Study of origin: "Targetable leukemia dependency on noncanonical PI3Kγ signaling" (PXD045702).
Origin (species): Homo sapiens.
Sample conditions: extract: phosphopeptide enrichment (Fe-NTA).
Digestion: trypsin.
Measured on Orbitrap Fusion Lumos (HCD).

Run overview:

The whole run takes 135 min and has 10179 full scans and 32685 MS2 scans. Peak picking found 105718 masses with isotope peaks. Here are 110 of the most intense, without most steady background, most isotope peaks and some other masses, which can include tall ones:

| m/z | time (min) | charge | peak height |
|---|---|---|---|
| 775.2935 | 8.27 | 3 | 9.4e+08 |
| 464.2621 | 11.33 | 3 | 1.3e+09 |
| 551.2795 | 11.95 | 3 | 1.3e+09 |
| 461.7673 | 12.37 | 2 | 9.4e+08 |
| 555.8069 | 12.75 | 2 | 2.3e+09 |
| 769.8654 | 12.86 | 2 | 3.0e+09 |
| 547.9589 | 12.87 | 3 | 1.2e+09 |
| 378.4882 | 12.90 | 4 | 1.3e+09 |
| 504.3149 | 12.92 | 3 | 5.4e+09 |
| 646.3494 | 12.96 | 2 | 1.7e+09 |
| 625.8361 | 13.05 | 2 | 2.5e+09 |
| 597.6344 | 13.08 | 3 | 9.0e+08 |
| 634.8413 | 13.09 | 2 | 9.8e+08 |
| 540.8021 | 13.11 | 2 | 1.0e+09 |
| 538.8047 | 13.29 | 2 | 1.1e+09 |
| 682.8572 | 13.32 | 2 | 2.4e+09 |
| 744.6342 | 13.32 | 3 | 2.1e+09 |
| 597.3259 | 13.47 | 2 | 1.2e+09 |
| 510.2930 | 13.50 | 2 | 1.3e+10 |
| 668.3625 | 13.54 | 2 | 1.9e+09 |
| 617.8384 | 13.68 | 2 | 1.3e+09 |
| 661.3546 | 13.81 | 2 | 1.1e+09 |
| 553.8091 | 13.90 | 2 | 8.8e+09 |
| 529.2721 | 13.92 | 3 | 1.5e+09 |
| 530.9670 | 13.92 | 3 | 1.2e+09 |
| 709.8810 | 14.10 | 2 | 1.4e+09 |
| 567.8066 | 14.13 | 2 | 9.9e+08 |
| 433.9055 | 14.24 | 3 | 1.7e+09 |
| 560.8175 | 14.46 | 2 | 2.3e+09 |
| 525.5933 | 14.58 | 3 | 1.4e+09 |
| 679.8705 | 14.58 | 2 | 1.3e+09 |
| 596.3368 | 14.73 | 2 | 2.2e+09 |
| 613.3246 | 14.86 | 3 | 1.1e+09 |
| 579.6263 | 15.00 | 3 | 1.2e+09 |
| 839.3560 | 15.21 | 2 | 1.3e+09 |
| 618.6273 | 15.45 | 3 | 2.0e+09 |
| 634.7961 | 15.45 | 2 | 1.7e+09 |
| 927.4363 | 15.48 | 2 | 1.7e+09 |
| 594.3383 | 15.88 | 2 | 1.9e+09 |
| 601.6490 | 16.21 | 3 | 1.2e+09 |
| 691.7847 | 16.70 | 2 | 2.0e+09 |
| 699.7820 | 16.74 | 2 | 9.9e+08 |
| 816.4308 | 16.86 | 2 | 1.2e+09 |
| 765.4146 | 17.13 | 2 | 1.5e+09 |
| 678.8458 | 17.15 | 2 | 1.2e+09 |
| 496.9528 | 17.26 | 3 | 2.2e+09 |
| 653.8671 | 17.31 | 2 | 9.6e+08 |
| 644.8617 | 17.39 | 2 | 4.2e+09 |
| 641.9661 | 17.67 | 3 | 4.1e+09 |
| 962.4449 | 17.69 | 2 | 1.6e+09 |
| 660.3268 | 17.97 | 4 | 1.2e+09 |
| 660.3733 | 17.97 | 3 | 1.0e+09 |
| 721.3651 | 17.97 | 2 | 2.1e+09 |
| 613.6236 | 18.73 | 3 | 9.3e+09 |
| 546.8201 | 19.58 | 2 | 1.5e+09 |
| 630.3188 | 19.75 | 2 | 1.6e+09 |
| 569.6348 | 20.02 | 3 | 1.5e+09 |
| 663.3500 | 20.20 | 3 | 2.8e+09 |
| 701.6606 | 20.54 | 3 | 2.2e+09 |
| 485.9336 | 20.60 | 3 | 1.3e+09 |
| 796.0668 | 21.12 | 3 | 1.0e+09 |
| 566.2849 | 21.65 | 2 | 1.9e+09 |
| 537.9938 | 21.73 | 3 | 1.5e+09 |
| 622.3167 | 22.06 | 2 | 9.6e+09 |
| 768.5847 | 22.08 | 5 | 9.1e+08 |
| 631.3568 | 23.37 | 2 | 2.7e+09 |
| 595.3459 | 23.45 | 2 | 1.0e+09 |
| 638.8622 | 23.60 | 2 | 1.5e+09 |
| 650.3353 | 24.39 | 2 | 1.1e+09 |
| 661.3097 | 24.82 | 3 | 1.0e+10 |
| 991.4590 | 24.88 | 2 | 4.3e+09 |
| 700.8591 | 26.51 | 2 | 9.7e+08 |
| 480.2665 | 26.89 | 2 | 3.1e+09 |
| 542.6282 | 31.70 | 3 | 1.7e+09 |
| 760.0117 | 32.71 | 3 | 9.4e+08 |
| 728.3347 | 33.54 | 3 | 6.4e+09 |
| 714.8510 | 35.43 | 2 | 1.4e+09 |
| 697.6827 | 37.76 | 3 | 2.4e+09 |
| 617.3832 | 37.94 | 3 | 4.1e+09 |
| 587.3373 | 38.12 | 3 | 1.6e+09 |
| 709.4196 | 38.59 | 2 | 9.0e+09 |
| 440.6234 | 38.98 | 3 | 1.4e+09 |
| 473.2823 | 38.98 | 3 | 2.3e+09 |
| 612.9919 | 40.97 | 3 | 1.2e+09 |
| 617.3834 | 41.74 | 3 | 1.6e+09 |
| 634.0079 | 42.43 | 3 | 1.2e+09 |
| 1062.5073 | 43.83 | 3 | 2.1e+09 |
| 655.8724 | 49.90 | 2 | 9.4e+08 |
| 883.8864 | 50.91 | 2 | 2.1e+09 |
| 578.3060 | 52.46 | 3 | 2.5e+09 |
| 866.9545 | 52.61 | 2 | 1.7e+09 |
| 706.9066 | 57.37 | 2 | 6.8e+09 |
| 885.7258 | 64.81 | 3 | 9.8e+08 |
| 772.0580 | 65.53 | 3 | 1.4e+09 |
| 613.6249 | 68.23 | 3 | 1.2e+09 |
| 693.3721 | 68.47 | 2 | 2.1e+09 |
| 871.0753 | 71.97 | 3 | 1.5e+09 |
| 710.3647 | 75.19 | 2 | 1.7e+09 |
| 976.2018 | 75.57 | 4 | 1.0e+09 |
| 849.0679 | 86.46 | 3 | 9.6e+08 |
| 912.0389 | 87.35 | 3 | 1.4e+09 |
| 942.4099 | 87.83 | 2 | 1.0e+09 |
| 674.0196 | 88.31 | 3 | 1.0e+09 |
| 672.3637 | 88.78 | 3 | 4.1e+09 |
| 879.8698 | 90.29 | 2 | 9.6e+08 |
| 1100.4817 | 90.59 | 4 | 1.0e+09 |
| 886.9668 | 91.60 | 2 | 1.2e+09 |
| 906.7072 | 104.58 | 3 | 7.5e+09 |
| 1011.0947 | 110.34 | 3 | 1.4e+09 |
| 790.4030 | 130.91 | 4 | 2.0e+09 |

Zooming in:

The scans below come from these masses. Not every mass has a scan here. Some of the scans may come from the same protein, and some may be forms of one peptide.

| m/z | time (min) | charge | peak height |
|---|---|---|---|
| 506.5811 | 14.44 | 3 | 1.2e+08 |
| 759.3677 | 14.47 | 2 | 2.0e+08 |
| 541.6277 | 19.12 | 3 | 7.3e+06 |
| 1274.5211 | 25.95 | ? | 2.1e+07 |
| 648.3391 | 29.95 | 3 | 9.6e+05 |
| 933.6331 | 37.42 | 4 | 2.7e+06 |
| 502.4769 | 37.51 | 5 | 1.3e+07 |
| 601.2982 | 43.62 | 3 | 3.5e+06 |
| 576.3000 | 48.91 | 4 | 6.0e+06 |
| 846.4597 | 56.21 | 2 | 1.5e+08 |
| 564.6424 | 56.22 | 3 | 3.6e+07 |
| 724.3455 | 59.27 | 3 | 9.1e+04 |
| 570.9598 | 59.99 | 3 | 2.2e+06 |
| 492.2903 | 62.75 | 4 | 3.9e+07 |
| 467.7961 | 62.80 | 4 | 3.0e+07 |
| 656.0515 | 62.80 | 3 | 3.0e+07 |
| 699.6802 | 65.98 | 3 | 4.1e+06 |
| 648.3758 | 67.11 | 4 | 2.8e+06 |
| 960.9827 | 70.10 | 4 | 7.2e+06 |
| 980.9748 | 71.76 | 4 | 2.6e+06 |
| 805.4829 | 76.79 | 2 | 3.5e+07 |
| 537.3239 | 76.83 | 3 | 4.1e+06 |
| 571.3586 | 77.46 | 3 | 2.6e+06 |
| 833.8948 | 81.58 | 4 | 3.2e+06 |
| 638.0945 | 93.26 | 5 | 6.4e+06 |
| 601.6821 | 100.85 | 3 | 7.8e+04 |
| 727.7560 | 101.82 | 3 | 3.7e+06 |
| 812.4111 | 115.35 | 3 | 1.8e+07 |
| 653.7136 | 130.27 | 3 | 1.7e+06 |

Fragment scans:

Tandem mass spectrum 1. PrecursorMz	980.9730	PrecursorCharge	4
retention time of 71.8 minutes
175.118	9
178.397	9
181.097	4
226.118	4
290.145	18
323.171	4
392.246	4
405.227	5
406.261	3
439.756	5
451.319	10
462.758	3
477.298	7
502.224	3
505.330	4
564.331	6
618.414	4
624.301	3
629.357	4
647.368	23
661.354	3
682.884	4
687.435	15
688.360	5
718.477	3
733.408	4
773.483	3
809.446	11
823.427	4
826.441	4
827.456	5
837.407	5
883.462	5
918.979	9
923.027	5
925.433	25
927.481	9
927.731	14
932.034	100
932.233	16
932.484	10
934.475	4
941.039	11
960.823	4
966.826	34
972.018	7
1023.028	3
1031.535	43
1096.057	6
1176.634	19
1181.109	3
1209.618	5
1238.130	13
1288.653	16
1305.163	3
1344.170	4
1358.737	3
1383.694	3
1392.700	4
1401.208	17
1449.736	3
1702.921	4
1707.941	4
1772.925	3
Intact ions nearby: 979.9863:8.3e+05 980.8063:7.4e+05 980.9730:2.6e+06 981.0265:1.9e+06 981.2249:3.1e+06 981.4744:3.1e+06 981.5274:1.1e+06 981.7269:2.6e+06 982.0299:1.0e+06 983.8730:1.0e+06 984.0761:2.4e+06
Candidates, best first:
1) [TMTpro]-TAST[Phospho]PT[Phospho]PPQTGGGLEPQANGETPQVAVIVRPDDR - 0.98
Protein: Eukaryotic translation initiation factor 4 gamma 1 (EIF4G1, Q04637)
Fragment ions: y1 (175.118), internal-PQ (226.118), y2 (290.145), internal-PPQ (323.171), b1 (406.261), b2 (477.298), y4 (502.224), b3 (564.331), b4-H3PO4 (647.368), y12²⁺ (682.884), y13²⁺ (733.408), y15²⁺ (826.441), y16²⁺ (883.462), y17²⁺ (918.979), b6-H3PO4 (925.433), y27³⁺ (934.475), y28³⁺ (966.826), y19-NH3²⁺ (1023.028), y19²⁺ (1031.535), y20²⁺ (1096.057), y22²⁺ (1181.109), y23²⁺ (1209.618), y24²⁺ (1238.130), y25²⁺ (1288.653), y26-NH3²⁺ (1344.170), y27-NH3²⁺ (1392.700), y27²⁺ (1401.208), y28²⁺ (1449.736)

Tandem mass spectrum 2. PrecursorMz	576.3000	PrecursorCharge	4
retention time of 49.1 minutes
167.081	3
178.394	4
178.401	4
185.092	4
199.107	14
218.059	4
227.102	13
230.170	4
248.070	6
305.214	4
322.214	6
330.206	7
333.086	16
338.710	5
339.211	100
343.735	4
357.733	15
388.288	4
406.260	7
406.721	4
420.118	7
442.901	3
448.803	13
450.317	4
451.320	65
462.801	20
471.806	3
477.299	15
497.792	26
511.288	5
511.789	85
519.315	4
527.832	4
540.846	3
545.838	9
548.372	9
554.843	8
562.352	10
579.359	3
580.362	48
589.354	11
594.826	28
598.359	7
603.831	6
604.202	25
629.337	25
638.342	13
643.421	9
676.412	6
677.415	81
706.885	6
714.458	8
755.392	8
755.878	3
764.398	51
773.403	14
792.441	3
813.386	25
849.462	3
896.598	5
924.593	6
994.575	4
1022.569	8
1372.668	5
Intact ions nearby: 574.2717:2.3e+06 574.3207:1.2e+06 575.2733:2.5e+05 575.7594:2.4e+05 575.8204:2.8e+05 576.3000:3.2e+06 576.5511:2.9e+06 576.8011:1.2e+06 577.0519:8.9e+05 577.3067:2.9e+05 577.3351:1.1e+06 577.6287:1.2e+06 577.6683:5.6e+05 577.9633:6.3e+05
Candidates, best first:
1) [TMTpro]-RLS[Phospho]APLPSSC[Carbamidomethyl]GDPEK[TMTpro] - 0.99
Protein: E3 ubiquitin-protein ligase RNF31 (RNF31, Q96EP0)
Fragment ions: internal-PS-H2O (167.081), internal-PS (185.092), internal-PE-CO (199.107), internal-C[Carbamidomethyl]G (218.059), internal-PE (227.102), internal-SC[Carbamidomethyl] (248.070), whole tag (305.214), b3-H3PO4²⁺ (322.214), y3-H2O²⁺ (330.206), internal-C[Carbamidomethyl]GD (333.086), y3²⁺ (339.211), b4-H3PO4²⁺ (357.733), b5-H3PO4²⁺ (406.260), b4²⁺ (406.721), internal-SC[Carbamidomethyl]GD (420.118), y1 (451.320), b6-H3PO4²⁺ (462.801), b6²⁺ (511.789), b8-H3PO4²⁺ (554.843), y2-H2O (562.352), y2 (580.362), b8-H2O²⁺ (594.826), b9-H3PO4²⁺ (598.359), b8²⁺ (603.831), internal-PSSC[Carbamidomethyl]GD (604.202), b9-H2O²⁺ (638.342), b3-H3PO4 (643.421), y3 (677.415), b11-H3PO4²⁺ (706.885), b4-H3PO4 (714.458), b11²⁺ (755.878), b12-H3PO4²⁺ (764.398), y4 (792.441), b12²⁺ (813.386), y5 (849.462), b6-H3PO4 (924.593), a6 (994.575), b6 (1022.569)

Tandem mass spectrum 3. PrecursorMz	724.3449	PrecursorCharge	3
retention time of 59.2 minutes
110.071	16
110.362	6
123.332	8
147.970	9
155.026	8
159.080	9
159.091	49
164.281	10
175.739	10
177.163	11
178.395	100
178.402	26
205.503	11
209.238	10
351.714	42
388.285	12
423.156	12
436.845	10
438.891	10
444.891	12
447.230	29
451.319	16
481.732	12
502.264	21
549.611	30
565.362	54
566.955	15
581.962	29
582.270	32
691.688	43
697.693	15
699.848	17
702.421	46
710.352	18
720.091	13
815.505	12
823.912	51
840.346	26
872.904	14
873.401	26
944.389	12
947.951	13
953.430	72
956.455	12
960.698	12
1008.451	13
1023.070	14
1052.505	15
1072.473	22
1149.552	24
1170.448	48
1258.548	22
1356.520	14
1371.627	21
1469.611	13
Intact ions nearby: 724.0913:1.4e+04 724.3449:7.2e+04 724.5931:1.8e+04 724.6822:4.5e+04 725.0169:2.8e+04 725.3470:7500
Candidates, best first:
1) [Acetyl]-ASMRES[Phospho]DTGLWLHNK[TMTpro] - 0.20
2) [Acetyl]-AS[Phospho]MRESDTGLWLHNK[TMTpro] - 0.10
3) [Acetyl]-ASMRESDT[Phospho]GLWLHNK[TMTpro] - 0.10
4) another sequence or form - 0.60
The doubt is over which residue is modified.
Protein: Negative elongation factor A (NELFA, Q9H3P2), if the peptide is right
Fragment ions, taking the likeliest candidate: H immonium (110.071), W immonium (159.091), y3²⁺ (351.714), y1 (451.319), y2 (565.362), precursor-H3PO4³⁺ (691.688), y3 (702.421), y4 (815.505), b10-H3PO4 (1072.473), b10 (1170.448), b11-H3PO4 (1258.548), b11 (1356.520), b12-H3PO4 (1371.627), b12 (1469.611)

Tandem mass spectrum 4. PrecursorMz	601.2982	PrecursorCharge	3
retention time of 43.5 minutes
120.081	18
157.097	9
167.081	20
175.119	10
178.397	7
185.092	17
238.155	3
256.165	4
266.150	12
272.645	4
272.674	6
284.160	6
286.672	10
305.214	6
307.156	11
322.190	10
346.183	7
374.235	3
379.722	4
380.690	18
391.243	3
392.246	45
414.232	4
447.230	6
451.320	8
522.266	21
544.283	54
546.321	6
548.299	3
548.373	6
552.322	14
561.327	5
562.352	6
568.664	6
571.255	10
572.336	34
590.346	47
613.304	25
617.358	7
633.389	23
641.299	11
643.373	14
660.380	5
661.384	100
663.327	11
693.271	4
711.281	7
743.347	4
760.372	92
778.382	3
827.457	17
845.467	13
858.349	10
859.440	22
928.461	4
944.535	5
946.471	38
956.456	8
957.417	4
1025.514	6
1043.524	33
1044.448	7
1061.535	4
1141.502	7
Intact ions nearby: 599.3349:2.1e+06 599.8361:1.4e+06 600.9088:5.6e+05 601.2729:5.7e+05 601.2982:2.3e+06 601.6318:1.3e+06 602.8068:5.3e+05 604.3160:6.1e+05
Candidates, best first:
1) [TMTpro]-SPTAPSVFS[Phospho]PTGNR - 0.99
Protein: Negative elongation factor A (NELFA, Q9H3P2)
Fragment ions: F immonium (120.081), internal-PS-CO (157.097), internal-PS-H2O (167.081), y1 (175.119), internal-PS (185.092), internal-PSV-H2O (266.150), y5²⁺ (272.645), internal-PSV (284.160), whole tag (305.214), y6-H3PO4²⁺ (307.156), y3 (346.183), y7-H3PO4²⁺ (380.690), b1 (392.246), y4 (447.230), y10-H3PO4²⁺ (522.266), y5 (544.283), a3 (562.352), y10²⁺ (571.255), b3-H2O (572.336), b3 (590.346), y6-H3PO4 (613.304), a4 (633.389), b4-H2O (643.373), b4 (661.384), y6-H2O (693.271), y6 (711.281), y7-H3PO4 (760.372), b6-H2O (827.457), b6 (845.467), y7 (858.349), y8-H3PO4 (859.440), b7 (944.535), y9-H3PO4 (946.471), y8 (957.417), y10-H3PO4 (1043.524), y9 (1044.448), y10 (1141.502)

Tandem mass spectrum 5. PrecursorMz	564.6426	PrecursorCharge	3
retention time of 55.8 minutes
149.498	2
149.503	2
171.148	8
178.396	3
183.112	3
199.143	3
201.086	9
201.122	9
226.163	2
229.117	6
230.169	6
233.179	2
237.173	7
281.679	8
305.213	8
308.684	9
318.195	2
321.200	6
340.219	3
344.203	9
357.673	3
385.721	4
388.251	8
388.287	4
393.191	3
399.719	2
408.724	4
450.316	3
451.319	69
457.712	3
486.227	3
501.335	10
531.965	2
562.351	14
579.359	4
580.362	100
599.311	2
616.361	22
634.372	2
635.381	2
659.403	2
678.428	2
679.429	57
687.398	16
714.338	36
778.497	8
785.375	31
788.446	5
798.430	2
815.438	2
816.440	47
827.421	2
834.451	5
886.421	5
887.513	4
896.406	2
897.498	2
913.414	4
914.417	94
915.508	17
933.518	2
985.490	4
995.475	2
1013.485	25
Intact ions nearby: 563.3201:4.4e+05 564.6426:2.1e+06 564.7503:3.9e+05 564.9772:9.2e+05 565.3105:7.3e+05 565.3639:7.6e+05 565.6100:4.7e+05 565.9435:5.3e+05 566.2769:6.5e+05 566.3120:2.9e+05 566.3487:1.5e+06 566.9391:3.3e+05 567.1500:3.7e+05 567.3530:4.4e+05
Candidates, best first:
1) [TMTpro]-T[Phospho]LDAEVVEK[TMTpro] - 0.99
Protein: Negative elongation factor A (NELFA, Q9H3P2)
Fragment ions: internal-VV-CO (171.148), internal-VV (199.143), internal-AE (201.086), internal-LD-CO (201.122), y1²⁺ (226.163), internal-LD (229.117), y2-H2O²⁺ (281.679), whole tag (305.213), y3²⁺ (340.219), y1 (451.319), b1 (486.227), b2-H3PO4 (501.335), y2-H2O (562.351), y2 (580.362), b2 (599.311), b3-H3PO4 (616.361), y3 (679.429), b4-H3PO4 (687.398), b3 (714.338), y4 (778.497), b4 (785.375), b5-H3PO4 (816.440), a5 (886.421), b5-H2O (896.406), b5 (914.417), b6-H3PO4 (915.508), a6 (985.490), b6-H2O (995.475), b6 (1013.485)

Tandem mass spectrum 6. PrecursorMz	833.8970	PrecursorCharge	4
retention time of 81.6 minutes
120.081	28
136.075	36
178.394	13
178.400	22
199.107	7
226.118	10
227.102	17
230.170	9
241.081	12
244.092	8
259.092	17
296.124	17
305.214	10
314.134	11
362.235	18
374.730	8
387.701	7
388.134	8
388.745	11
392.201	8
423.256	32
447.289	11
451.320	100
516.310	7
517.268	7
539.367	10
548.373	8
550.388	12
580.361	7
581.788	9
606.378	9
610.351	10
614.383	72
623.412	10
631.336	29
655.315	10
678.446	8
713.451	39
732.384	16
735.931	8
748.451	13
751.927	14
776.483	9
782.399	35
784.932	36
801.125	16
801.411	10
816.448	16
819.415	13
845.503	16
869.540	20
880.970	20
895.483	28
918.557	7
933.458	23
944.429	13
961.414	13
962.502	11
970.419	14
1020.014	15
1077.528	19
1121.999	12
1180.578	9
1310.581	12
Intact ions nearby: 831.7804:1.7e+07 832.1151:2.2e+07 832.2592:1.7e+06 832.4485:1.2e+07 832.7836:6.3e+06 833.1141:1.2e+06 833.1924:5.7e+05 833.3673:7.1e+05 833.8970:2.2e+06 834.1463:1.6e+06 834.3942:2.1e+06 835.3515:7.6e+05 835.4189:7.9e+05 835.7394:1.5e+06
Candidates, best first:
1) [TMTpro]-AAYGDLS[Phospho]SEEEEENEPESLGVVYK[TMTpro] - 0.35
2) [TMTpro]-AAYGDLSS[Phospho]EEEEENEPESLGVVYK[TMTpro] - 0.30
3) [TMTpro]-GPGDTSNFDDYEEEEIRVS[Phospho]INEK[TMTpro] as its M+1 isotope - 0.25
Protein: E3 ubiquitin-protein ligase RNF113A (RNF113A, O15541), if the peptide is right
Fragment ions, taking the likeliest candidate: Y immonium (136.075), internal-PES-H2O (296.124), whole tag (305.214), internal-PES (314.134), internal-EEE (388.134), b2 (447.289), y1 (451.320), b3 (610.351), y2 (614.383), y3 (713.451), b5 (782.399), y5 (869.540), b6 (895.483), b9-H3PO4 (1180.578)

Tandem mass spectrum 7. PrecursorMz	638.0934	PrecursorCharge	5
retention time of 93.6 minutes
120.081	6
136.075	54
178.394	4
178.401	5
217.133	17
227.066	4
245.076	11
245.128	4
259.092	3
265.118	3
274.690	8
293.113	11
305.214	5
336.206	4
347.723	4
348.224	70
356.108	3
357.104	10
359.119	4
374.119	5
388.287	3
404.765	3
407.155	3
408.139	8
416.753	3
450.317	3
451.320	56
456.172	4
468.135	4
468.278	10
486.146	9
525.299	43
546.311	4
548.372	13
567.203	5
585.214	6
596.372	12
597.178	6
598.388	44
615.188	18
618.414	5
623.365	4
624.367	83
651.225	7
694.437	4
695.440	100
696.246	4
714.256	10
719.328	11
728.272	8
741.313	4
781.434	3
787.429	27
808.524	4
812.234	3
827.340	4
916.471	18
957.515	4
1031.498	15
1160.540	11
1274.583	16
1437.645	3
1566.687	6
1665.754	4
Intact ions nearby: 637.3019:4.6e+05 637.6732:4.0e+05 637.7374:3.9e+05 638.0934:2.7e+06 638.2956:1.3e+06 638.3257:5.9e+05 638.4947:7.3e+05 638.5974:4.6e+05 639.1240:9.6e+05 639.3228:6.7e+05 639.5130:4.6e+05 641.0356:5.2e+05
Candidates, best first:
1) [TMTpro]-YGVYEDENYEVGS[Phospho]DDEEIPFK[TMTpro] as its M+1 isotope - 0.99
Protein: E3 ubiquitin-protein ligase RNF113A (RNF113A, O15541)
Fragment ions: F immonium (120.081), Y immonium (136.075), internal-PF-CO (217.133), internal-ED-H2O (227.066), internal-ED (245.076), internal-PF (245.128), internal-EE (259.092), internal-YE-CO (265.118), internal-YE (293.113), whole tag (305.214), y3²⁺ (348.224), internal-EDE-H2O (356.108), internal-DEN (359.119), internal-EDE (374.119), y4²⁺ (404.765), internal-ENY (407.155), internal-YED (408.139), y1 (451.320), b1 (468.278), b2 (525.299), a3 (596.372), y2 (598.388), b3 (624.367), y3 (695.440), b4 (787.429), y4 (808.524), b5 (916.471), b6 (1031.498), b7 (1160.540), b8 (1274.583), b9 (1437.645), b10 (1566.687), b11 (1665.754)

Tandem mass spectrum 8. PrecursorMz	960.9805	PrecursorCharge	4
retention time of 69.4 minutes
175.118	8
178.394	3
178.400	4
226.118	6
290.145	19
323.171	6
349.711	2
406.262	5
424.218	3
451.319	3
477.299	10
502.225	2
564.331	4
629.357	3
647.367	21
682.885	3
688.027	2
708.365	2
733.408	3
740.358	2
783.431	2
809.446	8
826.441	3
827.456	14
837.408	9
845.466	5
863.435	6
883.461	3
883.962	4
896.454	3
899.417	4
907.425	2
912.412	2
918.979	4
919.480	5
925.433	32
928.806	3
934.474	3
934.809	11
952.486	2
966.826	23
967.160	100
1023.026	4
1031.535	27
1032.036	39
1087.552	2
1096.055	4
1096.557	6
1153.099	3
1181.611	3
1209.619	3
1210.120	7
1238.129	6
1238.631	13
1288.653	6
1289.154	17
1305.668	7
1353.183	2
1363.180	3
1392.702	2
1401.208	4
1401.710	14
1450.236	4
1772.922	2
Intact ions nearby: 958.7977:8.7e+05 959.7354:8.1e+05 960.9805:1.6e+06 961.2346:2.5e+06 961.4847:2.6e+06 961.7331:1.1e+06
Against scan 1, this peptide measures about 79.97 Da lighter. Recurring here: that scan's y19²⁺, y20²⁺, y23²⁺, y24²⁺, y25²⁺, y27²⁺, y27³⁺ and y28³⁺.
Candidates, best first:
1) [TMTpro]-TAST[Phospho]PTPPQTGGGLEPQANGETPQVAVIVRPDDR - 0.95
Protein: Eukaryotic translation initiation factor 4 gamma 1 (EIF4G1, Q04637)
Fragment ions: y1 (175.118), y2 (290.145), internal-PPQ (323.171), b1 (406.262), internal-TPPQ (424.218), b2 (477.299), y4 (502.225), b3 (564.331), b4-H3PO4 (647.367), y12²⁺ (682.885), y19³⁺ (688.027), y13²⁺ (733.408), y15²⁺ (826.441), b6-H3PO4 (845.466), y16²⁺ (883.461), y16²⁺ M+1 (883.962), y17²⁺ (918.979), y17²⁺ M+1 (919.480), b6-H2O (925.433), y27³⁺ (934.474), y28³⁺ (966.826), y19-NH3²⁺ (1023.026), y19²⁺ (1031.535), y19²⁺ M+1 (1032.036), y20-NH3²⁺ (1087.552), y20²⁺ (1096.055), y20²⁺ M+1 (1096.557), y23²⁺ (1209.619), y23²⁺ M+1 (1210.120), y24²⁺ (1238.129), y24²⁺ M+1 (1238.631), y25²⁺ (1288.653), y27-NH3²⁺ (1392.702), y27²⁺ (1401.208)

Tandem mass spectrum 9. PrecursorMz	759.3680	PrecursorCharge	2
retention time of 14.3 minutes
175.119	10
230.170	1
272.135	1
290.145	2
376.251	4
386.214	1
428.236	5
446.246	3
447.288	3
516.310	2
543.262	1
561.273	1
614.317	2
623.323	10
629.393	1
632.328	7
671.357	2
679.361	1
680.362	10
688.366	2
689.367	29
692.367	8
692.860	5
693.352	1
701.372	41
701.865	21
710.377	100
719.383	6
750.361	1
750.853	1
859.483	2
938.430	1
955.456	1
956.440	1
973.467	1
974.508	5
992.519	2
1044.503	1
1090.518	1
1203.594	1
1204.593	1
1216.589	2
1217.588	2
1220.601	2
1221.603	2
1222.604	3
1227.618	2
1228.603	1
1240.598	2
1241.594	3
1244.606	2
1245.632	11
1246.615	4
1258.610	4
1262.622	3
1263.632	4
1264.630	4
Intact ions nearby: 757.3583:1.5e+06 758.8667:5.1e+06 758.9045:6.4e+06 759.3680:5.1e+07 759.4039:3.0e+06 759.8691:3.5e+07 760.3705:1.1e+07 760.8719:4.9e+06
Candidates, best first:
1) [TMTpro]-AAS[Phospho]LTEDRDR - 0.90
2) [TMTpro]-AASLT[Phospho]EDRDR - 0.10
The doubt is over which residue is modified.
Protein: Eukaryotic translation initiation factor 4 gamma 1 (EIF4G1, Q04637)
Fragment ions, taking the likeliest candidate: y1 (175.119), y2-H2O (272.135), y2 (290.145), b1 (376.251), y3-H2O (428.236), y3 (446.246), b2 (447.288), b3-H3PO4 (516.310), y4-H2O (543.262), y4 (561.273), b9-H3PO4²⁺ (623.323), b4-H3PO4 (629.393), precursor-H3PO4²⁺ (710.377), precursor-H2O²⁺ (750.361), precursor-NH3²⁺ (750.853), b6-H3PO4 (859.483), y8-H3PO4 (973.467), b7-H3PO4 (974.508), y9-H3PO4 (1044.503), b9-H3PO4 (1245.632)

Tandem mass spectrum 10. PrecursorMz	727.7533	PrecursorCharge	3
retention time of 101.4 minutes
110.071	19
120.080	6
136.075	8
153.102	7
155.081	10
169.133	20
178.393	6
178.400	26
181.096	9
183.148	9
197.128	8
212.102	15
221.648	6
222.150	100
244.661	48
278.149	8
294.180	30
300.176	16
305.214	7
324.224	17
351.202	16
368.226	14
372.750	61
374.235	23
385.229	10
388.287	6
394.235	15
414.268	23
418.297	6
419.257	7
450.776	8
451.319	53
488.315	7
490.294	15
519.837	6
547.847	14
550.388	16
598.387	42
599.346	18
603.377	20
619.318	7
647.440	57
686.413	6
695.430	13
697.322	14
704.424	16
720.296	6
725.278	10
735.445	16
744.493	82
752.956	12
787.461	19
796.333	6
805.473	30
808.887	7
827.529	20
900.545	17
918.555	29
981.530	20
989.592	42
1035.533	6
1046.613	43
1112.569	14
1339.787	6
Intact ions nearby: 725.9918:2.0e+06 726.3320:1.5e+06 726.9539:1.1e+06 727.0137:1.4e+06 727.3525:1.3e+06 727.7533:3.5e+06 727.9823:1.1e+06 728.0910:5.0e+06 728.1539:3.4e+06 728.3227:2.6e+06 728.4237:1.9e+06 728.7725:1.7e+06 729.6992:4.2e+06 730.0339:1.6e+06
Candidates, best first:
1) [TMTpro]-NALTTLAGPLT[Phospho]PPVK[TMTpro] - 0.99
Protein: Negative elongation factor A (NELFA, Q9H3P2)
Fragment ions: internal-GP (155.081), internal-PV-CO (169.133), internal-PV (197.128), internal-PPV (294.180), whole tag (305.214), y3²⁺ (324.224), y4²⁺ (372.750), y5-H3PO4²⁺ (414.268), b1 (419.257), y1 (451.319), b2 (490.294), y8-H3PO4²⁺ (547.847), y2 (550.388), b3 (603.377), y3 (647.440), b4-H2O (686.413), b4 (704.424), y4 (744.493), b5-H2O (787.461), b5 (805.473), y5-H3PO4 (827.529), b6-H2O (900.545), b6 (918.555), b7 (989.592), b8 (1046.613), b11-H3PO4 (1339.787)

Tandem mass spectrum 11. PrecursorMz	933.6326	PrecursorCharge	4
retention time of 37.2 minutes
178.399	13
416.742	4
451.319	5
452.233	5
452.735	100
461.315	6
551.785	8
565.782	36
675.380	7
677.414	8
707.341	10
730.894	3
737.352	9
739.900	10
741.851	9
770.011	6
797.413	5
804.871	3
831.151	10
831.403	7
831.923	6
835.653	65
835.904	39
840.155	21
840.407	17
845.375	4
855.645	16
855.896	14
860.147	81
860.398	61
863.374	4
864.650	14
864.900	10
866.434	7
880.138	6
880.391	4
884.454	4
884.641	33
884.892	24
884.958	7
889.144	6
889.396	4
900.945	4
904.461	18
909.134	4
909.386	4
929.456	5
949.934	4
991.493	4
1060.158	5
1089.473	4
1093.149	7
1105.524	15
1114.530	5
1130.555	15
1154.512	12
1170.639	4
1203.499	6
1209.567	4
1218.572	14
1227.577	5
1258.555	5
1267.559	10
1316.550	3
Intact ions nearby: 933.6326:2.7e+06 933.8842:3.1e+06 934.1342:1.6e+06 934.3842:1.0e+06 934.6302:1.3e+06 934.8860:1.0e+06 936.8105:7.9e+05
Candidates, best first:
1) [TMTpro]-RPAC[Carbamidomethyl]DPEPGES[Phospho]GS[Phospho]S[Phospho]S[Phospho]DEGC[Carbamidomethyl]TVVRPEK[TMTpro] - 0.90
Protein: E3 ubiquitin-protein ligase RNF113A (RNF113A, O15541)
Fragment ions: y1 (451.319), b5²⁺ (452.735), b1 (461.315), b7²⁺ (565.782), y9²⁺ (675.380), y3 (677.414), b10²⁺ (707.341), y10-H2O²⁺ (730.894), y10²⁺ (739.900), b11-H3PO4²⁺ (741.851), y11²⁺ (797.413), y12-H3PO4²⁺ (831.923), b5 (904.461), precursor-H3PO4⁴⁺ (909.134), precursor-H3PO4⁴⁺ M+1 (909.386), b7 (1130.555)

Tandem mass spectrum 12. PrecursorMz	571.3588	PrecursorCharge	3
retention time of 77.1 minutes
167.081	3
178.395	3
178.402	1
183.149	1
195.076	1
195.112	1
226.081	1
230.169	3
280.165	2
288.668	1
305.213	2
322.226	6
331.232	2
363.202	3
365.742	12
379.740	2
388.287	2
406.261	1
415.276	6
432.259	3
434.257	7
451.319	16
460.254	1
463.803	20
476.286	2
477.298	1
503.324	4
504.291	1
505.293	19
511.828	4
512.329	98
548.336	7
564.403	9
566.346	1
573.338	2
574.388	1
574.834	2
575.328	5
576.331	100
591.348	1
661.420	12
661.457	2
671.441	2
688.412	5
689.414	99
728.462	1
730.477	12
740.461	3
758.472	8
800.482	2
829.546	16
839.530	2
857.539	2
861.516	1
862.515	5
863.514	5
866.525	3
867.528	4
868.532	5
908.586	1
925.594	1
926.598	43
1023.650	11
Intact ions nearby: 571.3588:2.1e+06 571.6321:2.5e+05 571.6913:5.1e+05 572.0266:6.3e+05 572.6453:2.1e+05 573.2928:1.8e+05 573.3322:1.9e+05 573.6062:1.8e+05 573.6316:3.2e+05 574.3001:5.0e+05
Candidates, best first:
1) [TMTpro]-EAALPPVS[Dehydrated]PLK[TMTpro] - 0.90
Protein: Eukaryotic translation initiation factor 4 gamma 1 (EIF4G1, Q04637)
Fragment ions: internal-S[Dehydrated]P (167.081), internal-PP (195.112), internal-S[Dehydrated]PL (280.165), whole tag (305.213), y3²⁺ (331.232), internal-PPVS[Dehydrated] (363.202), y4²⁺ (365.742), a1 (406.261), y5²⁺ (415.276), b1 (434.257), y1 (451.319), internal-PPVS[Dehydrated]P (460.254), y6²⁺ (463.803), internal-PVS[Dehydrated]PL (476.286), a2 (477.298), y7-H2O²⁺ (503.324), b2 (505.293), y7²⁺ (512.329), a3 (548.336), y2 (564.403), internal-PPVS[Dehydrated]PL (573.338), b3 (576.331), a4 (661.420), y3 (661.457), b4 (689.414), y4 (730.477), y5 (829.546), y6-H2O (908.586), y6 (926.598), y7 (1023.650)

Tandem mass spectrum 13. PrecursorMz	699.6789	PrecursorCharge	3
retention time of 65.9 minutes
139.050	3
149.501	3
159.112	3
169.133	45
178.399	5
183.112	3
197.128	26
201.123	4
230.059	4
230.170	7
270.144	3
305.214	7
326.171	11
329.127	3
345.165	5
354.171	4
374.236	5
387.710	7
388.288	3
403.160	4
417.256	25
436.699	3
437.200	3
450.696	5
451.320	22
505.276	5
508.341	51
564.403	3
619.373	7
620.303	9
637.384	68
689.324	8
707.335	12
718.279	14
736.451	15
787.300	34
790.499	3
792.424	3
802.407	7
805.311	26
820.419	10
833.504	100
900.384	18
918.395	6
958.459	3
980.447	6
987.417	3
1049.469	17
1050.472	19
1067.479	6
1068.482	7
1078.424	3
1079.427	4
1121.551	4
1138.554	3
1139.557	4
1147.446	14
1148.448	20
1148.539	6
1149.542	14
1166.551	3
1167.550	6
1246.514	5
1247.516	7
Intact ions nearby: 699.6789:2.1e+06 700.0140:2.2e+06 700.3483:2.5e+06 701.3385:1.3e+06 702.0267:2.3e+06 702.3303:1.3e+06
Candidates, best first:
1) [TMTpro]-S[Phospho]MDSLC[Carbamidomethyl]SVPVEGK[TMTpro] - 0.99
Protein: Rho GTPase-activating protein 31 (ARHGAP31, Q2M1Z3)
Fragment ions: internal-VP-CO (169.133), internal-SL-H2O (183.112), internal-VP (197.128), internal-SL (201.123), whole tag (305.214), internal-PVE (326.171), y5²⁺ (417.256), y1 (451.320), b2-H3PO4 (505.276), y2 (508.341), y3-H2O (619.373), b3-H3PO4 (620.303), y3 (637.384), b4-H3PO4 (707.335), b3 (718.279), y4 (736.451), b4-H2O (787.300), b4 (805.311), b5-H3PO4 (820.419), y5 (833.504), b5-H2O (900.384), b5 (918.395), b6-H3PO4 (980.447), b7-H3PO4 (1067.479), b7-H3PO4 M+1 (1068.482), b6 (1078.424), b7-H2O (1147.446), b7-H2O M+1 (1148.448), b8-H3PO4 (1166.551), b8-H2O (1246.514), b8-H2O M+1 (1247.516)

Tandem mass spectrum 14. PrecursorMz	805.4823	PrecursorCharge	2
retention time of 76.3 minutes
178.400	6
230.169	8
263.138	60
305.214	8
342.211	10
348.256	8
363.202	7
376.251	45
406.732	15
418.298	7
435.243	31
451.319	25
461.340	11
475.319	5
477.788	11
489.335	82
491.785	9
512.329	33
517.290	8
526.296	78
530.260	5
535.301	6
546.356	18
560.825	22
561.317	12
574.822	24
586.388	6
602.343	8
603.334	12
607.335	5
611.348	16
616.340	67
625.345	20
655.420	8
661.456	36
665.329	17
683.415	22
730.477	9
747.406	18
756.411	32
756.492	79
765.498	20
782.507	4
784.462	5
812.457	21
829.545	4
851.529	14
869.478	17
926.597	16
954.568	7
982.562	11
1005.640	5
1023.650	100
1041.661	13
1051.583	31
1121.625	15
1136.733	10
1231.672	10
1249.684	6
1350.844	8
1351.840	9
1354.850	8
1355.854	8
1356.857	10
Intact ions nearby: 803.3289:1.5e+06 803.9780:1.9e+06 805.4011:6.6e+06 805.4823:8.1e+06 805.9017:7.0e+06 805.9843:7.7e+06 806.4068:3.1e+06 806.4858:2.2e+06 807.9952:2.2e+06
Candidates, best first:
1) [TMTpro]-ALPPVS[Phospho]PLK[TMTpro] - 0.99
Protein: Eukaryotic translation initiation factor 4 gamma 1 (EIF4G1, Q04637)
Fragment ions: whole tag (305.214), a1 (348.256), b1 (376.251), y1 (451.319), a2 (461.340), b2 (489.335), y7-H3PO4²⁺ (512.329), y7²⁺ (561.317), b3 (586.388), y3 (661.456), y4-H3PO4 (730.477), precursor-H3PO4²⁺ (756.492), b5 (782.507), y5-H3PO4 (829.545), b6-H3PO4 (851.529), y6-H3PO4 (926.597), y7-H3PO4 (1023.650), y7 (1121.625), y8-H3PO4 (1136.733)

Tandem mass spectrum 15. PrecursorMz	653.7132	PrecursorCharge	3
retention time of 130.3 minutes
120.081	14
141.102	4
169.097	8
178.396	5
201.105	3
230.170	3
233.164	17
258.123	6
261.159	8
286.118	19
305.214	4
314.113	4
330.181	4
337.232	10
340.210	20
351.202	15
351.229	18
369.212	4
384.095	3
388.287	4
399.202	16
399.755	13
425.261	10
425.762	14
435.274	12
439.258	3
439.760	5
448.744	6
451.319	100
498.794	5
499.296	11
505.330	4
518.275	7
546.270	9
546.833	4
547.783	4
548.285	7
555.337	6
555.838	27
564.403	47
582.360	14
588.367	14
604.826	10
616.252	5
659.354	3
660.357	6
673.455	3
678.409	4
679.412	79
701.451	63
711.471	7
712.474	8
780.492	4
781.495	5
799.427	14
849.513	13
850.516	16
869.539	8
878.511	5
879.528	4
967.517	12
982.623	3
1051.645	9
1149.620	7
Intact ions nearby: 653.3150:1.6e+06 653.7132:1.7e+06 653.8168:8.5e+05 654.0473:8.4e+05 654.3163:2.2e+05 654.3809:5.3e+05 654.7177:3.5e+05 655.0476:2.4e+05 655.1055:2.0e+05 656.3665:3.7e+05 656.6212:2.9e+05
Candidates, best first:
1) [TMTpro]-SLT[Phospho]LPALSLPMK[TMTpro] - 0.98
Protein: Rho GTPase-activating protein 31 (ARHGAP31, Q2M1Z3)
Fragment ions: internal-PA-CO (141.102), internal-PA (169.097), whole tag (305.214), y3²⁺ (340.210), internal-PALS (369.212), y1 (451.319), b2 (505.330), y2 (582.360), b3-H3PO4 (588.367), y3 (679.412), b4-H3PO4 (701.451), b4 (799.427), b6-H3PO4 (869.539), y5 (879.528), b6 (967.517), b7-H3PO4 (982.623), b8-H2O (1149.620)

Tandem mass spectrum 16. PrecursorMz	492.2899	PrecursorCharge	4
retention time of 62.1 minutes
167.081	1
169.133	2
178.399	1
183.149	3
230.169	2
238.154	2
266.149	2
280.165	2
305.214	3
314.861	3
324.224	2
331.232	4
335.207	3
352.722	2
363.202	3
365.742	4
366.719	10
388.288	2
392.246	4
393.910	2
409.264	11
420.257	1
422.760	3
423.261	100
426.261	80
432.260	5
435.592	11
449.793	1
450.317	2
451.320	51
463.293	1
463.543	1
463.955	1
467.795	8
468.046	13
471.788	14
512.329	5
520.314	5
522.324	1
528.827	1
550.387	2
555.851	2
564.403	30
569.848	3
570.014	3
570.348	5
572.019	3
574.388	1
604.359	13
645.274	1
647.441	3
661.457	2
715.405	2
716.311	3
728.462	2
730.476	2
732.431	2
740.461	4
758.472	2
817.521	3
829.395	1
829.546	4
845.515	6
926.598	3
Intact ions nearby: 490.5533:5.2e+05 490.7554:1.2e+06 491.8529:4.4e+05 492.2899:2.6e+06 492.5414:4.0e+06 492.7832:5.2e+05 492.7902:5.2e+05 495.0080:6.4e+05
Relative to scan 14, this peptide measures about 356.18 Da heavier. The peaks in common include that scan's y1 and y3. Moved by the same mass: scan 14's b1 to 732.431 (b4 here), b2 to 845.515 (b5 here).
Candidates, best first:
1) [TMTpro]-REAALPPVS[Phospho]PLK[TMTpro] - 0.99
Protein: Eukaryotic translation initiation factor 4 gamma 1 (EIF4G1, Q04637)
Fragment ions: whole tag (305.214), y3²⁺ (331.232), y4-H3PO4²⁺ (365.742), b4²⁺ (366.719), b5²⁺ (423.261), y1 (451.320), precursor-H3PO4⁴⁺ (467.795), precursor-H3PO4⁴⁺ M+1 (468.046), b6²⁺ (471.788), y7-H3PO4²⁺ (512.329), b7²⁺ (520.314), y2 (564.403), b8²⁺ (569.848), b8²⁺ M+1 (570.348), b9-H3PO4²⁺ (604.359), y3 (661.457), b4-NH3 (715.405), y4-H3PO4 (730.476), b4 (732.431), a5 (817.521), y5-H3PO4 (829.546), b5 (845.515), y6-H3PO4 (926.598)

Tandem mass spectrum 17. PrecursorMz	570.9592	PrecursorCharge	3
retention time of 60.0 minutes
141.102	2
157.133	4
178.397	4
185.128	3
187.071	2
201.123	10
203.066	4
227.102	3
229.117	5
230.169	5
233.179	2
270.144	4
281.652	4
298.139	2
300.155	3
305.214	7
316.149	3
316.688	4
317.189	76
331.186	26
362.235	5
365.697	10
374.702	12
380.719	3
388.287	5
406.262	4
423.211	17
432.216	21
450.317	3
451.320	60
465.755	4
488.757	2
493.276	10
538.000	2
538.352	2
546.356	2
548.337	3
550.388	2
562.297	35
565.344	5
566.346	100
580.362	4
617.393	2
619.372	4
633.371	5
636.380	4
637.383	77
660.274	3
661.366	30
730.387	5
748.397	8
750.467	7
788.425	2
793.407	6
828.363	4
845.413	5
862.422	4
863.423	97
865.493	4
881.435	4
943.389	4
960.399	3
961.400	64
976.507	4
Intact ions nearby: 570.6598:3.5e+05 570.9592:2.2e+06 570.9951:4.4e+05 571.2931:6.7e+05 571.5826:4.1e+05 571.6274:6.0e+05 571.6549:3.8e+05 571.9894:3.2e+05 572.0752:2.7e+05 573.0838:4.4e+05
Candidates, best first:
1) [TMTpro]-GMS[Phospho]VSDLADK[TMTpro] - 0.99
Protein: MICOS complex subunit MIC60 (IMMT, Q16891)
Fragment ions: internal-LA-CO (157.133), internal-LA (185.128), internal-AD (187.071), internal-DL-CO (201.123), internal-SD (203.066), internal-DL (229.117), internal-SDL-H2O (298.139), internal-DLA (300.155), whole tag (305.214), internal-SDL (316.149), b1 (362.235), y1 (451.320), b2 (493.276), y2-H2O (548.337), b3-H3PO4 (562.297), y2 (566.346), y3-H2O (619.372), y3 (637.383), b3 (660.274), b4-H3PO4 (661.366), b5-H3PO4 (748.397), y4 (750.467), b5-H2O (828.363), b6-H3PO4 (863.423), y5 (865.493), b6-H2O (943.389), b6 (961.400), b7-H3PO4 (976.507)

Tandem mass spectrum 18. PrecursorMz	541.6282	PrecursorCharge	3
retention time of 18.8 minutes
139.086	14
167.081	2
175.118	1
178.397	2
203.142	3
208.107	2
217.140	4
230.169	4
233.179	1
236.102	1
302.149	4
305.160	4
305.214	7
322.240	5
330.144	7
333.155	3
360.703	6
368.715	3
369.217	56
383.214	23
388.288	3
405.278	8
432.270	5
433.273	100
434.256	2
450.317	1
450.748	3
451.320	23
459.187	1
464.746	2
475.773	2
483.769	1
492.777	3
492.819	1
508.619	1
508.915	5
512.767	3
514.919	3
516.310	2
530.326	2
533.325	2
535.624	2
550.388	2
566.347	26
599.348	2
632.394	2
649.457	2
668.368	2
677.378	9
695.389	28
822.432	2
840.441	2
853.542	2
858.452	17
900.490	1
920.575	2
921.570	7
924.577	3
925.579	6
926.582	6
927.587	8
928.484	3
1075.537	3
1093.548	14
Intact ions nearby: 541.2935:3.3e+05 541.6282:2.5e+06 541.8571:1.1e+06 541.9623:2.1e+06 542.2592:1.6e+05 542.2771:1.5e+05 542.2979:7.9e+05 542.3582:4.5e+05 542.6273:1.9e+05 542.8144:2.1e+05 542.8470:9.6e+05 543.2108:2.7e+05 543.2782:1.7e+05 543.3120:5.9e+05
Candidates, best first: unidentified

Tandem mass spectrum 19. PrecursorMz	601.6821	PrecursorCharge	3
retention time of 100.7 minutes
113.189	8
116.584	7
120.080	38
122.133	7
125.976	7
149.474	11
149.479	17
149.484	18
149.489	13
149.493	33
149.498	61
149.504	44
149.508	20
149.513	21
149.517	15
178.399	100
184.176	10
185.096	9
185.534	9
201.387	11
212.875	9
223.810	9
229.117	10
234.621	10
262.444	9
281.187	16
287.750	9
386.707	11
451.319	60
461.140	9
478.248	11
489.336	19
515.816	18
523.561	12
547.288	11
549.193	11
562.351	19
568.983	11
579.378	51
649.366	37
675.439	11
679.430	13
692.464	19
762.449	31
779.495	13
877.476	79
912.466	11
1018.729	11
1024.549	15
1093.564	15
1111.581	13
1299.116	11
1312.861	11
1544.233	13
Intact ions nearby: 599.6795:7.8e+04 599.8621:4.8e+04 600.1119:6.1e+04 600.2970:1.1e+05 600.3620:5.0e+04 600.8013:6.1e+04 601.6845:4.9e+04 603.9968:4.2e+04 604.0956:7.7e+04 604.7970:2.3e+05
Candidates, best first:
1) [TMTpro]-IAC[Carbamidomethyl]LDFSLQK[TMTpro] - 0.99
Protein: T-complex protein 1 subunit alpha (TCP1, P17987)
Fragment ions: F immonium (120.080), y1 (451.319), b2 (489.336), y2-NH3 (562.351), y2 (579.378), b3 (649.366), y3-NH3 (675.439), y3 (692.464), b4 (762.449), y4 (779.495), b5 (877.476), b6 (1024.549), b7-H2O (1093.564), b7 (1111.581)

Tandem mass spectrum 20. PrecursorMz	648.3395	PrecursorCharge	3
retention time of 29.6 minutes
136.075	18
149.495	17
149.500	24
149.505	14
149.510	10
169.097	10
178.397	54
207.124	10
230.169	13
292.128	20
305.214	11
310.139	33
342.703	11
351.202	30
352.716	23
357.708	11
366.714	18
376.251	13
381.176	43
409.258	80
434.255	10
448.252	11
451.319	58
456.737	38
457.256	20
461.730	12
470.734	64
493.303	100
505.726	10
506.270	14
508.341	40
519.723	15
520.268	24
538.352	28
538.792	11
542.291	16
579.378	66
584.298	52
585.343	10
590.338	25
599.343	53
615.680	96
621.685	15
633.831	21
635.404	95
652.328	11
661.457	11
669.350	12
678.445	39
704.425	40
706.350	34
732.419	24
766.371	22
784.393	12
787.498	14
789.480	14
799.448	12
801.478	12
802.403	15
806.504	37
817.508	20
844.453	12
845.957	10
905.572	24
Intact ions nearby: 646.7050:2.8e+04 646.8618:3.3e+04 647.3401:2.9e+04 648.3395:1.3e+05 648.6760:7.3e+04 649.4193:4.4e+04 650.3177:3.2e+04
Candidates, best first:
1) [TMTpro]-AC[Carbamidomethyl]ST[Phospho]PHVQVAGK[TMTpro] - 0.65
2) [TMTpro]-AC[Carbamidomethyl]S[Phospho]TPHVQVAGK[TMTpro] - 0.35
The doubt is over which residue is modified.
Protein: Rho GTPase-activating protein 6 (ARHGAP6, O43182)
Fragment ions, taking the likeliest candidate: whole tag (305.214), b1 (376.251), y1 (451.319), b6-H3PO4²⁺ (470.734), y2 (508.341), b6²⁺ (519.723), b7-H3PO4²⁺ (520.268), y3 (579.378), b8-H3PO4²⁺ (584.298), precursor-H3PO4³⁺ (615.680), b9-H3PO4²⁺ (633.831), b10-H3PO4²⁺ (669.350), y4 (678.445), b4-H3PO4 (706.350), y5-NH3 (789.480), y5 (806.504), y6 (905.572)

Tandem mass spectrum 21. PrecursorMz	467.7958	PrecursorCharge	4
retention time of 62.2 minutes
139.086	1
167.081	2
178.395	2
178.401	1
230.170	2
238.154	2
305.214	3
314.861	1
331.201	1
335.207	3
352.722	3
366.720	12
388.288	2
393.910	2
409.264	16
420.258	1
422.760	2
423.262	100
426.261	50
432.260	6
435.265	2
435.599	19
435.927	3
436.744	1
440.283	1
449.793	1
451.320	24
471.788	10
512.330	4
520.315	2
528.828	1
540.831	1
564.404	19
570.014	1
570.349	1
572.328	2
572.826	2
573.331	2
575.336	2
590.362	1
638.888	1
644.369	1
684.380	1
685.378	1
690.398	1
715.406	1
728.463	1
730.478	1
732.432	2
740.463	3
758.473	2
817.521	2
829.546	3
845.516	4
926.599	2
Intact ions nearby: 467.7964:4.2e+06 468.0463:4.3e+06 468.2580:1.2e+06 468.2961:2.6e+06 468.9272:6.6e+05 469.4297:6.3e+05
Against scan 12, the neutral mass is about 156.10 Da heavier. Recurring here: that scan's y1, y2, y4, y5, y6 and y7²⁺. Moved by the same mass: that scan's b1 to 590.362 (b2 here), b3 to 732.432 (b4 here), b4 to 845.516 (b5 here).
Candidates, best first:
1) [TMTpro]-REAALPPVS[Dehydrated]PLK[TMTpro] - 0.85
2) another sequence or form - 0.15
Protein: Eukaryotic translation initiation factor 4 gamma 1 (EIF4G1, Q04637)
Fragment ions: internal-S[Dehydrated]P-CO (139.086), internal-S[Dehydrated]P (167.081), whole tag (305.214), b3²⁺ (331.201), b4²⁺ (366.720), b5²⁺ (423.262), y1 (451.320), b6²⁺ (471.788), y7²⁺ (512.330), b7²⁺ (520.315), y2 (564.404), b2-NH3 (573.331), b2 (590.362), b3-NH3 (644.369), b4-NH3 (715.406), y4 (730.478), b4 (732.432), a5 (817.521), y5 (829.546), b5 (845.516), y6 (926.599)

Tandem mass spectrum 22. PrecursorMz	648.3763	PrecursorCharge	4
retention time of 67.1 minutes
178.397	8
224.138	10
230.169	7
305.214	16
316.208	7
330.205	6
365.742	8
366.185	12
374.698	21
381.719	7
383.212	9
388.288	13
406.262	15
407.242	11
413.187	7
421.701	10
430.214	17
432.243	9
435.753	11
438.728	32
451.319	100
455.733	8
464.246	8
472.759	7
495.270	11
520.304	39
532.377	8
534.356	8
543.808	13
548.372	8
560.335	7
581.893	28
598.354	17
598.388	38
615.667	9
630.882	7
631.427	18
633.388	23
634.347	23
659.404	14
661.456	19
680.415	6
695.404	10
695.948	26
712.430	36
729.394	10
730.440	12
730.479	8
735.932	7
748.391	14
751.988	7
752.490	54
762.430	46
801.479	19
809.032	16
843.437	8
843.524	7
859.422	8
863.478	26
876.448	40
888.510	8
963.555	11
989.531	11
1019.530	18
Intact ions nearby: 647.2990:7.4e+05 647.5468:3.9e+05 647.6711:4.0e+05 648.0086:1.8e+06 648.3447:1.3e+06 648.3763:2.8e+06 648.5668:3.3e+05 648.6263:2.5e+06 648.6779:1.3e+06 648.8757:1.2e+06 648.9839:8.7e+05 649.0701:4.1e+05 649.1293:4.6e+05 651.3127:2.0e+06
Candidates, best first:
1) [TMTpro]-TNNNQILEVK[TMTpro]S[Phospho]PIK[TMTpro] - 0.99
Protein: Protein AF-9 (MLLT3, P42568)
Fragment ions: whole tag (305.214), y4-H3PO4²⁺ (365.742), b1 (406.262), y1 (451.319), b2 (520.304), internal-VK[TMTpro] (532.377), y5-H3PO4²⁺ (581.893), y5²⁺ (630.882), y6-H3PO4²⁺ (631.427), b3 (634.347), y3 (661.456), y6²⁺ (680.415), y7-H3PO4²⁺ (695.948), y4-H3PO4 (730.479), y7-H2O²⁺ (735.932), b4 (748.391), y8-H3PO4²⁺ (752.490), y8²⁺ (801.479), y9-H3PO4²⁺ (809.032), b5-NH3 (859.422), b5 (876.448), b6 (989.531)

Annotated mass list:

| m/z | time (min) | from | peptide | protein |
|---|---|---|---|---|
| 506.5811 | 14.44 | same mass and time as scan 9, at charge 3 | [TMTpro]-AAS[Phospho]LTEDRDR (site uncertain) | EIF4G1 |
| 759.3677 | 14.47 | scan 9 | [TMTpro]-AAS[Phospho]LTEDRDR (site uncertain) | EIF4G1 |
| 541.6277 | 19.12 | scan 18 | unknown | - |
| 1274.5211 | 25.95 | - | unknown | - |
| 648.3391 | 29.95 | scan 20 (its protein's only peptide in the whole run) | [TMTpro]-AC[Carbamidomethyl]ST[Phospho]PHVQVAGK[TMTpro] (site uncertain) | ARHGAP6 (rests on one peptide) |
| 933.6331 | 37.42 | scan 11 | [TMTpro]-RPAC[Carbamidomethyl]DPEPGES[Phospho]GS[Phospho]S[Phospho]S[Phospho]DEGC[Carbamidomethyl]TVVRPEK[TMTpro] | RNF113A |
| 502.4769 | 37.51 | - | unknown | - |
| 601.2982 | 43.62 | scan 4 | [TMTpro]-SPTAPSVFS[Phospho]PTGNR | NELFA |
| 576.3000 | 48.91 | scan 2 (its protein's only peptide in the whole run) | [TMTpro]-RLS[Phospho]APLPSSC[Carbamidomethyl]GDPEK[TMTpro] | RNF31 (rests on one peptide) |
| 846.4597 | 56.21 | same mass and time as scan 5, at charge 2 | [TMTpro]-T[Phospho]LDAEVVEK[TMTpro] | NELFA |
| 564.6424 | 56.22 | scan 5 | [TMTpro]-T[Phospho]LDAEVVEK[TMTpro] | NELFA |
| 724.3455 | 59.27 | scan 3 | [Acetyl]-ASMRES[Phospho]DTGLWLHNK[TMTpro] (only a guess) | NELFA, if the peptide is right |
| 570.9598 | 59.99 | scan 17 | [TMTpro]-GMS[Phospho]VSDLADK[TMTpro] | IMMT |
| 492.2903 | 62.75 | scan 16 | [TMTpro]-REAALPPVS[Phospho]PLK[TMTpro] | EIF4G1 |
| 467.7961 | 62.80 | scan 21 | [TMTpro]-REAALPPVS[Dehydrated]PLK[TMTpro] | EIF4G1 |
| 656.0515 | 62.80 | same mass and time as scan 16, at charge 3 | [TMTpro]-REAALPPVS[Phospho]PLK[TMTpro] | EIF4G1 |
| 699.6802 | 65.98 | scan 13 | [TMTpro]-S[Phospho]MDSLC[Carbamidomethyl]SVPVEGK[TMTpro] | ARHGAP31 |
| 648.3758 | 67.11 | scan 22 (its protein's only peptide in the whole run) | [TMTpro]-TNNNQILEVK[TMTpro]S[Phospho]PIK[TMTpro] | MLLT3 (rests on one peptide) |
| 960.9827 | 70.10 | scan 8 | [TMTpro]-TAST[Phospho]PTPPQTGGGLEPQANGETPQVAVIVRPDDR | EIF4G1 |
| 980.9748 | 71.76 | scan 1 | [TMTpro]-TAST[Phospho]PT[Phospho]PPQTGGGLEPQANGETPQVAVIVRPDDR | EIF4G1 |
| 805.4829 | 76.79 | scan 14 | [TMTpro]-ALPPVS[Phospho]PLK[TMTpro] | EIF4G1 |
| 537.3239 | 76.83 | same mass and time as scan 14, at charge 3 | [TMTpro]-ALPPVS[Phospho]PLK[TMTpro] | EIF4G1 |
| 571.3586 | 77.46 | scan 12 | [TMTpro]-EAALPPVS[Dehydrated]PLK[TMTpro] | EIF4G1 |
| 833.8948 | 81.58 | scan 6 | [TMTpro]-AAYGDLS[Phospho]SEEEEENEPESLGVVYK[TMTpro] (only a guess) | RNF113A, if the peptide is right |
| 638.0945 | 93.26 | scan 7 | [TMTpro]-YGVYEDENYEVGS[Phospho]DDEEIPFK[TMTpro] as its M+1 isotope | RNF113A |
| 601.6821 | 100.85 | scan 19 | [TMTpro]-IAC[Carbamidomethyl]LDFSLQK[TMTpro] | TCP1 |
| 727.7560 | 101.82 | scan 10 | [TMTpro]-NALTTLAGPLT[Phospho]PPVK[TMTpro] | NELFA |
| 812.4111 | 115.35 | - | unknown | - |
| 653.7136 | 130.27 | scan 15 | [TMTpro]-SLT[Phospho]LPALSLPMK[TMTpro] | ARHGAP31 |

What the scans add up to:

- Scans 1, 8, 9, 12, 14, 16 and 21: 5 peptides of Eukaryotic translation initiation factor 4 gamma 1 (EIF4G1, Q04637). These scans cover residues 202-235, 1207-1216 and 1223-1234 of its 1599 residues.
- Scans 4, 5 and 10: 3 peptides of Negative elongation factor A (NELFA, Q9H3P2). These scans cover residues 147-161, 225-238 and 277-285 of its 528 residues. Scan 3 may belong here too.
- Scans 7 and 11: 2 peptides of E3 ubiquitin-protein ligase RNF113A (RNF113A, O15541). These scans cover residues 33-58 and 241-261 of its 343 residues. Scan 6 may belong here too.
- Scans 13 and 15: 2 peptides of Rho GTPase-activating protein 31 (ARHGAP31, Q2M1Z3). These scans cover residues 235-246 and 346-358 of its 1444 residues.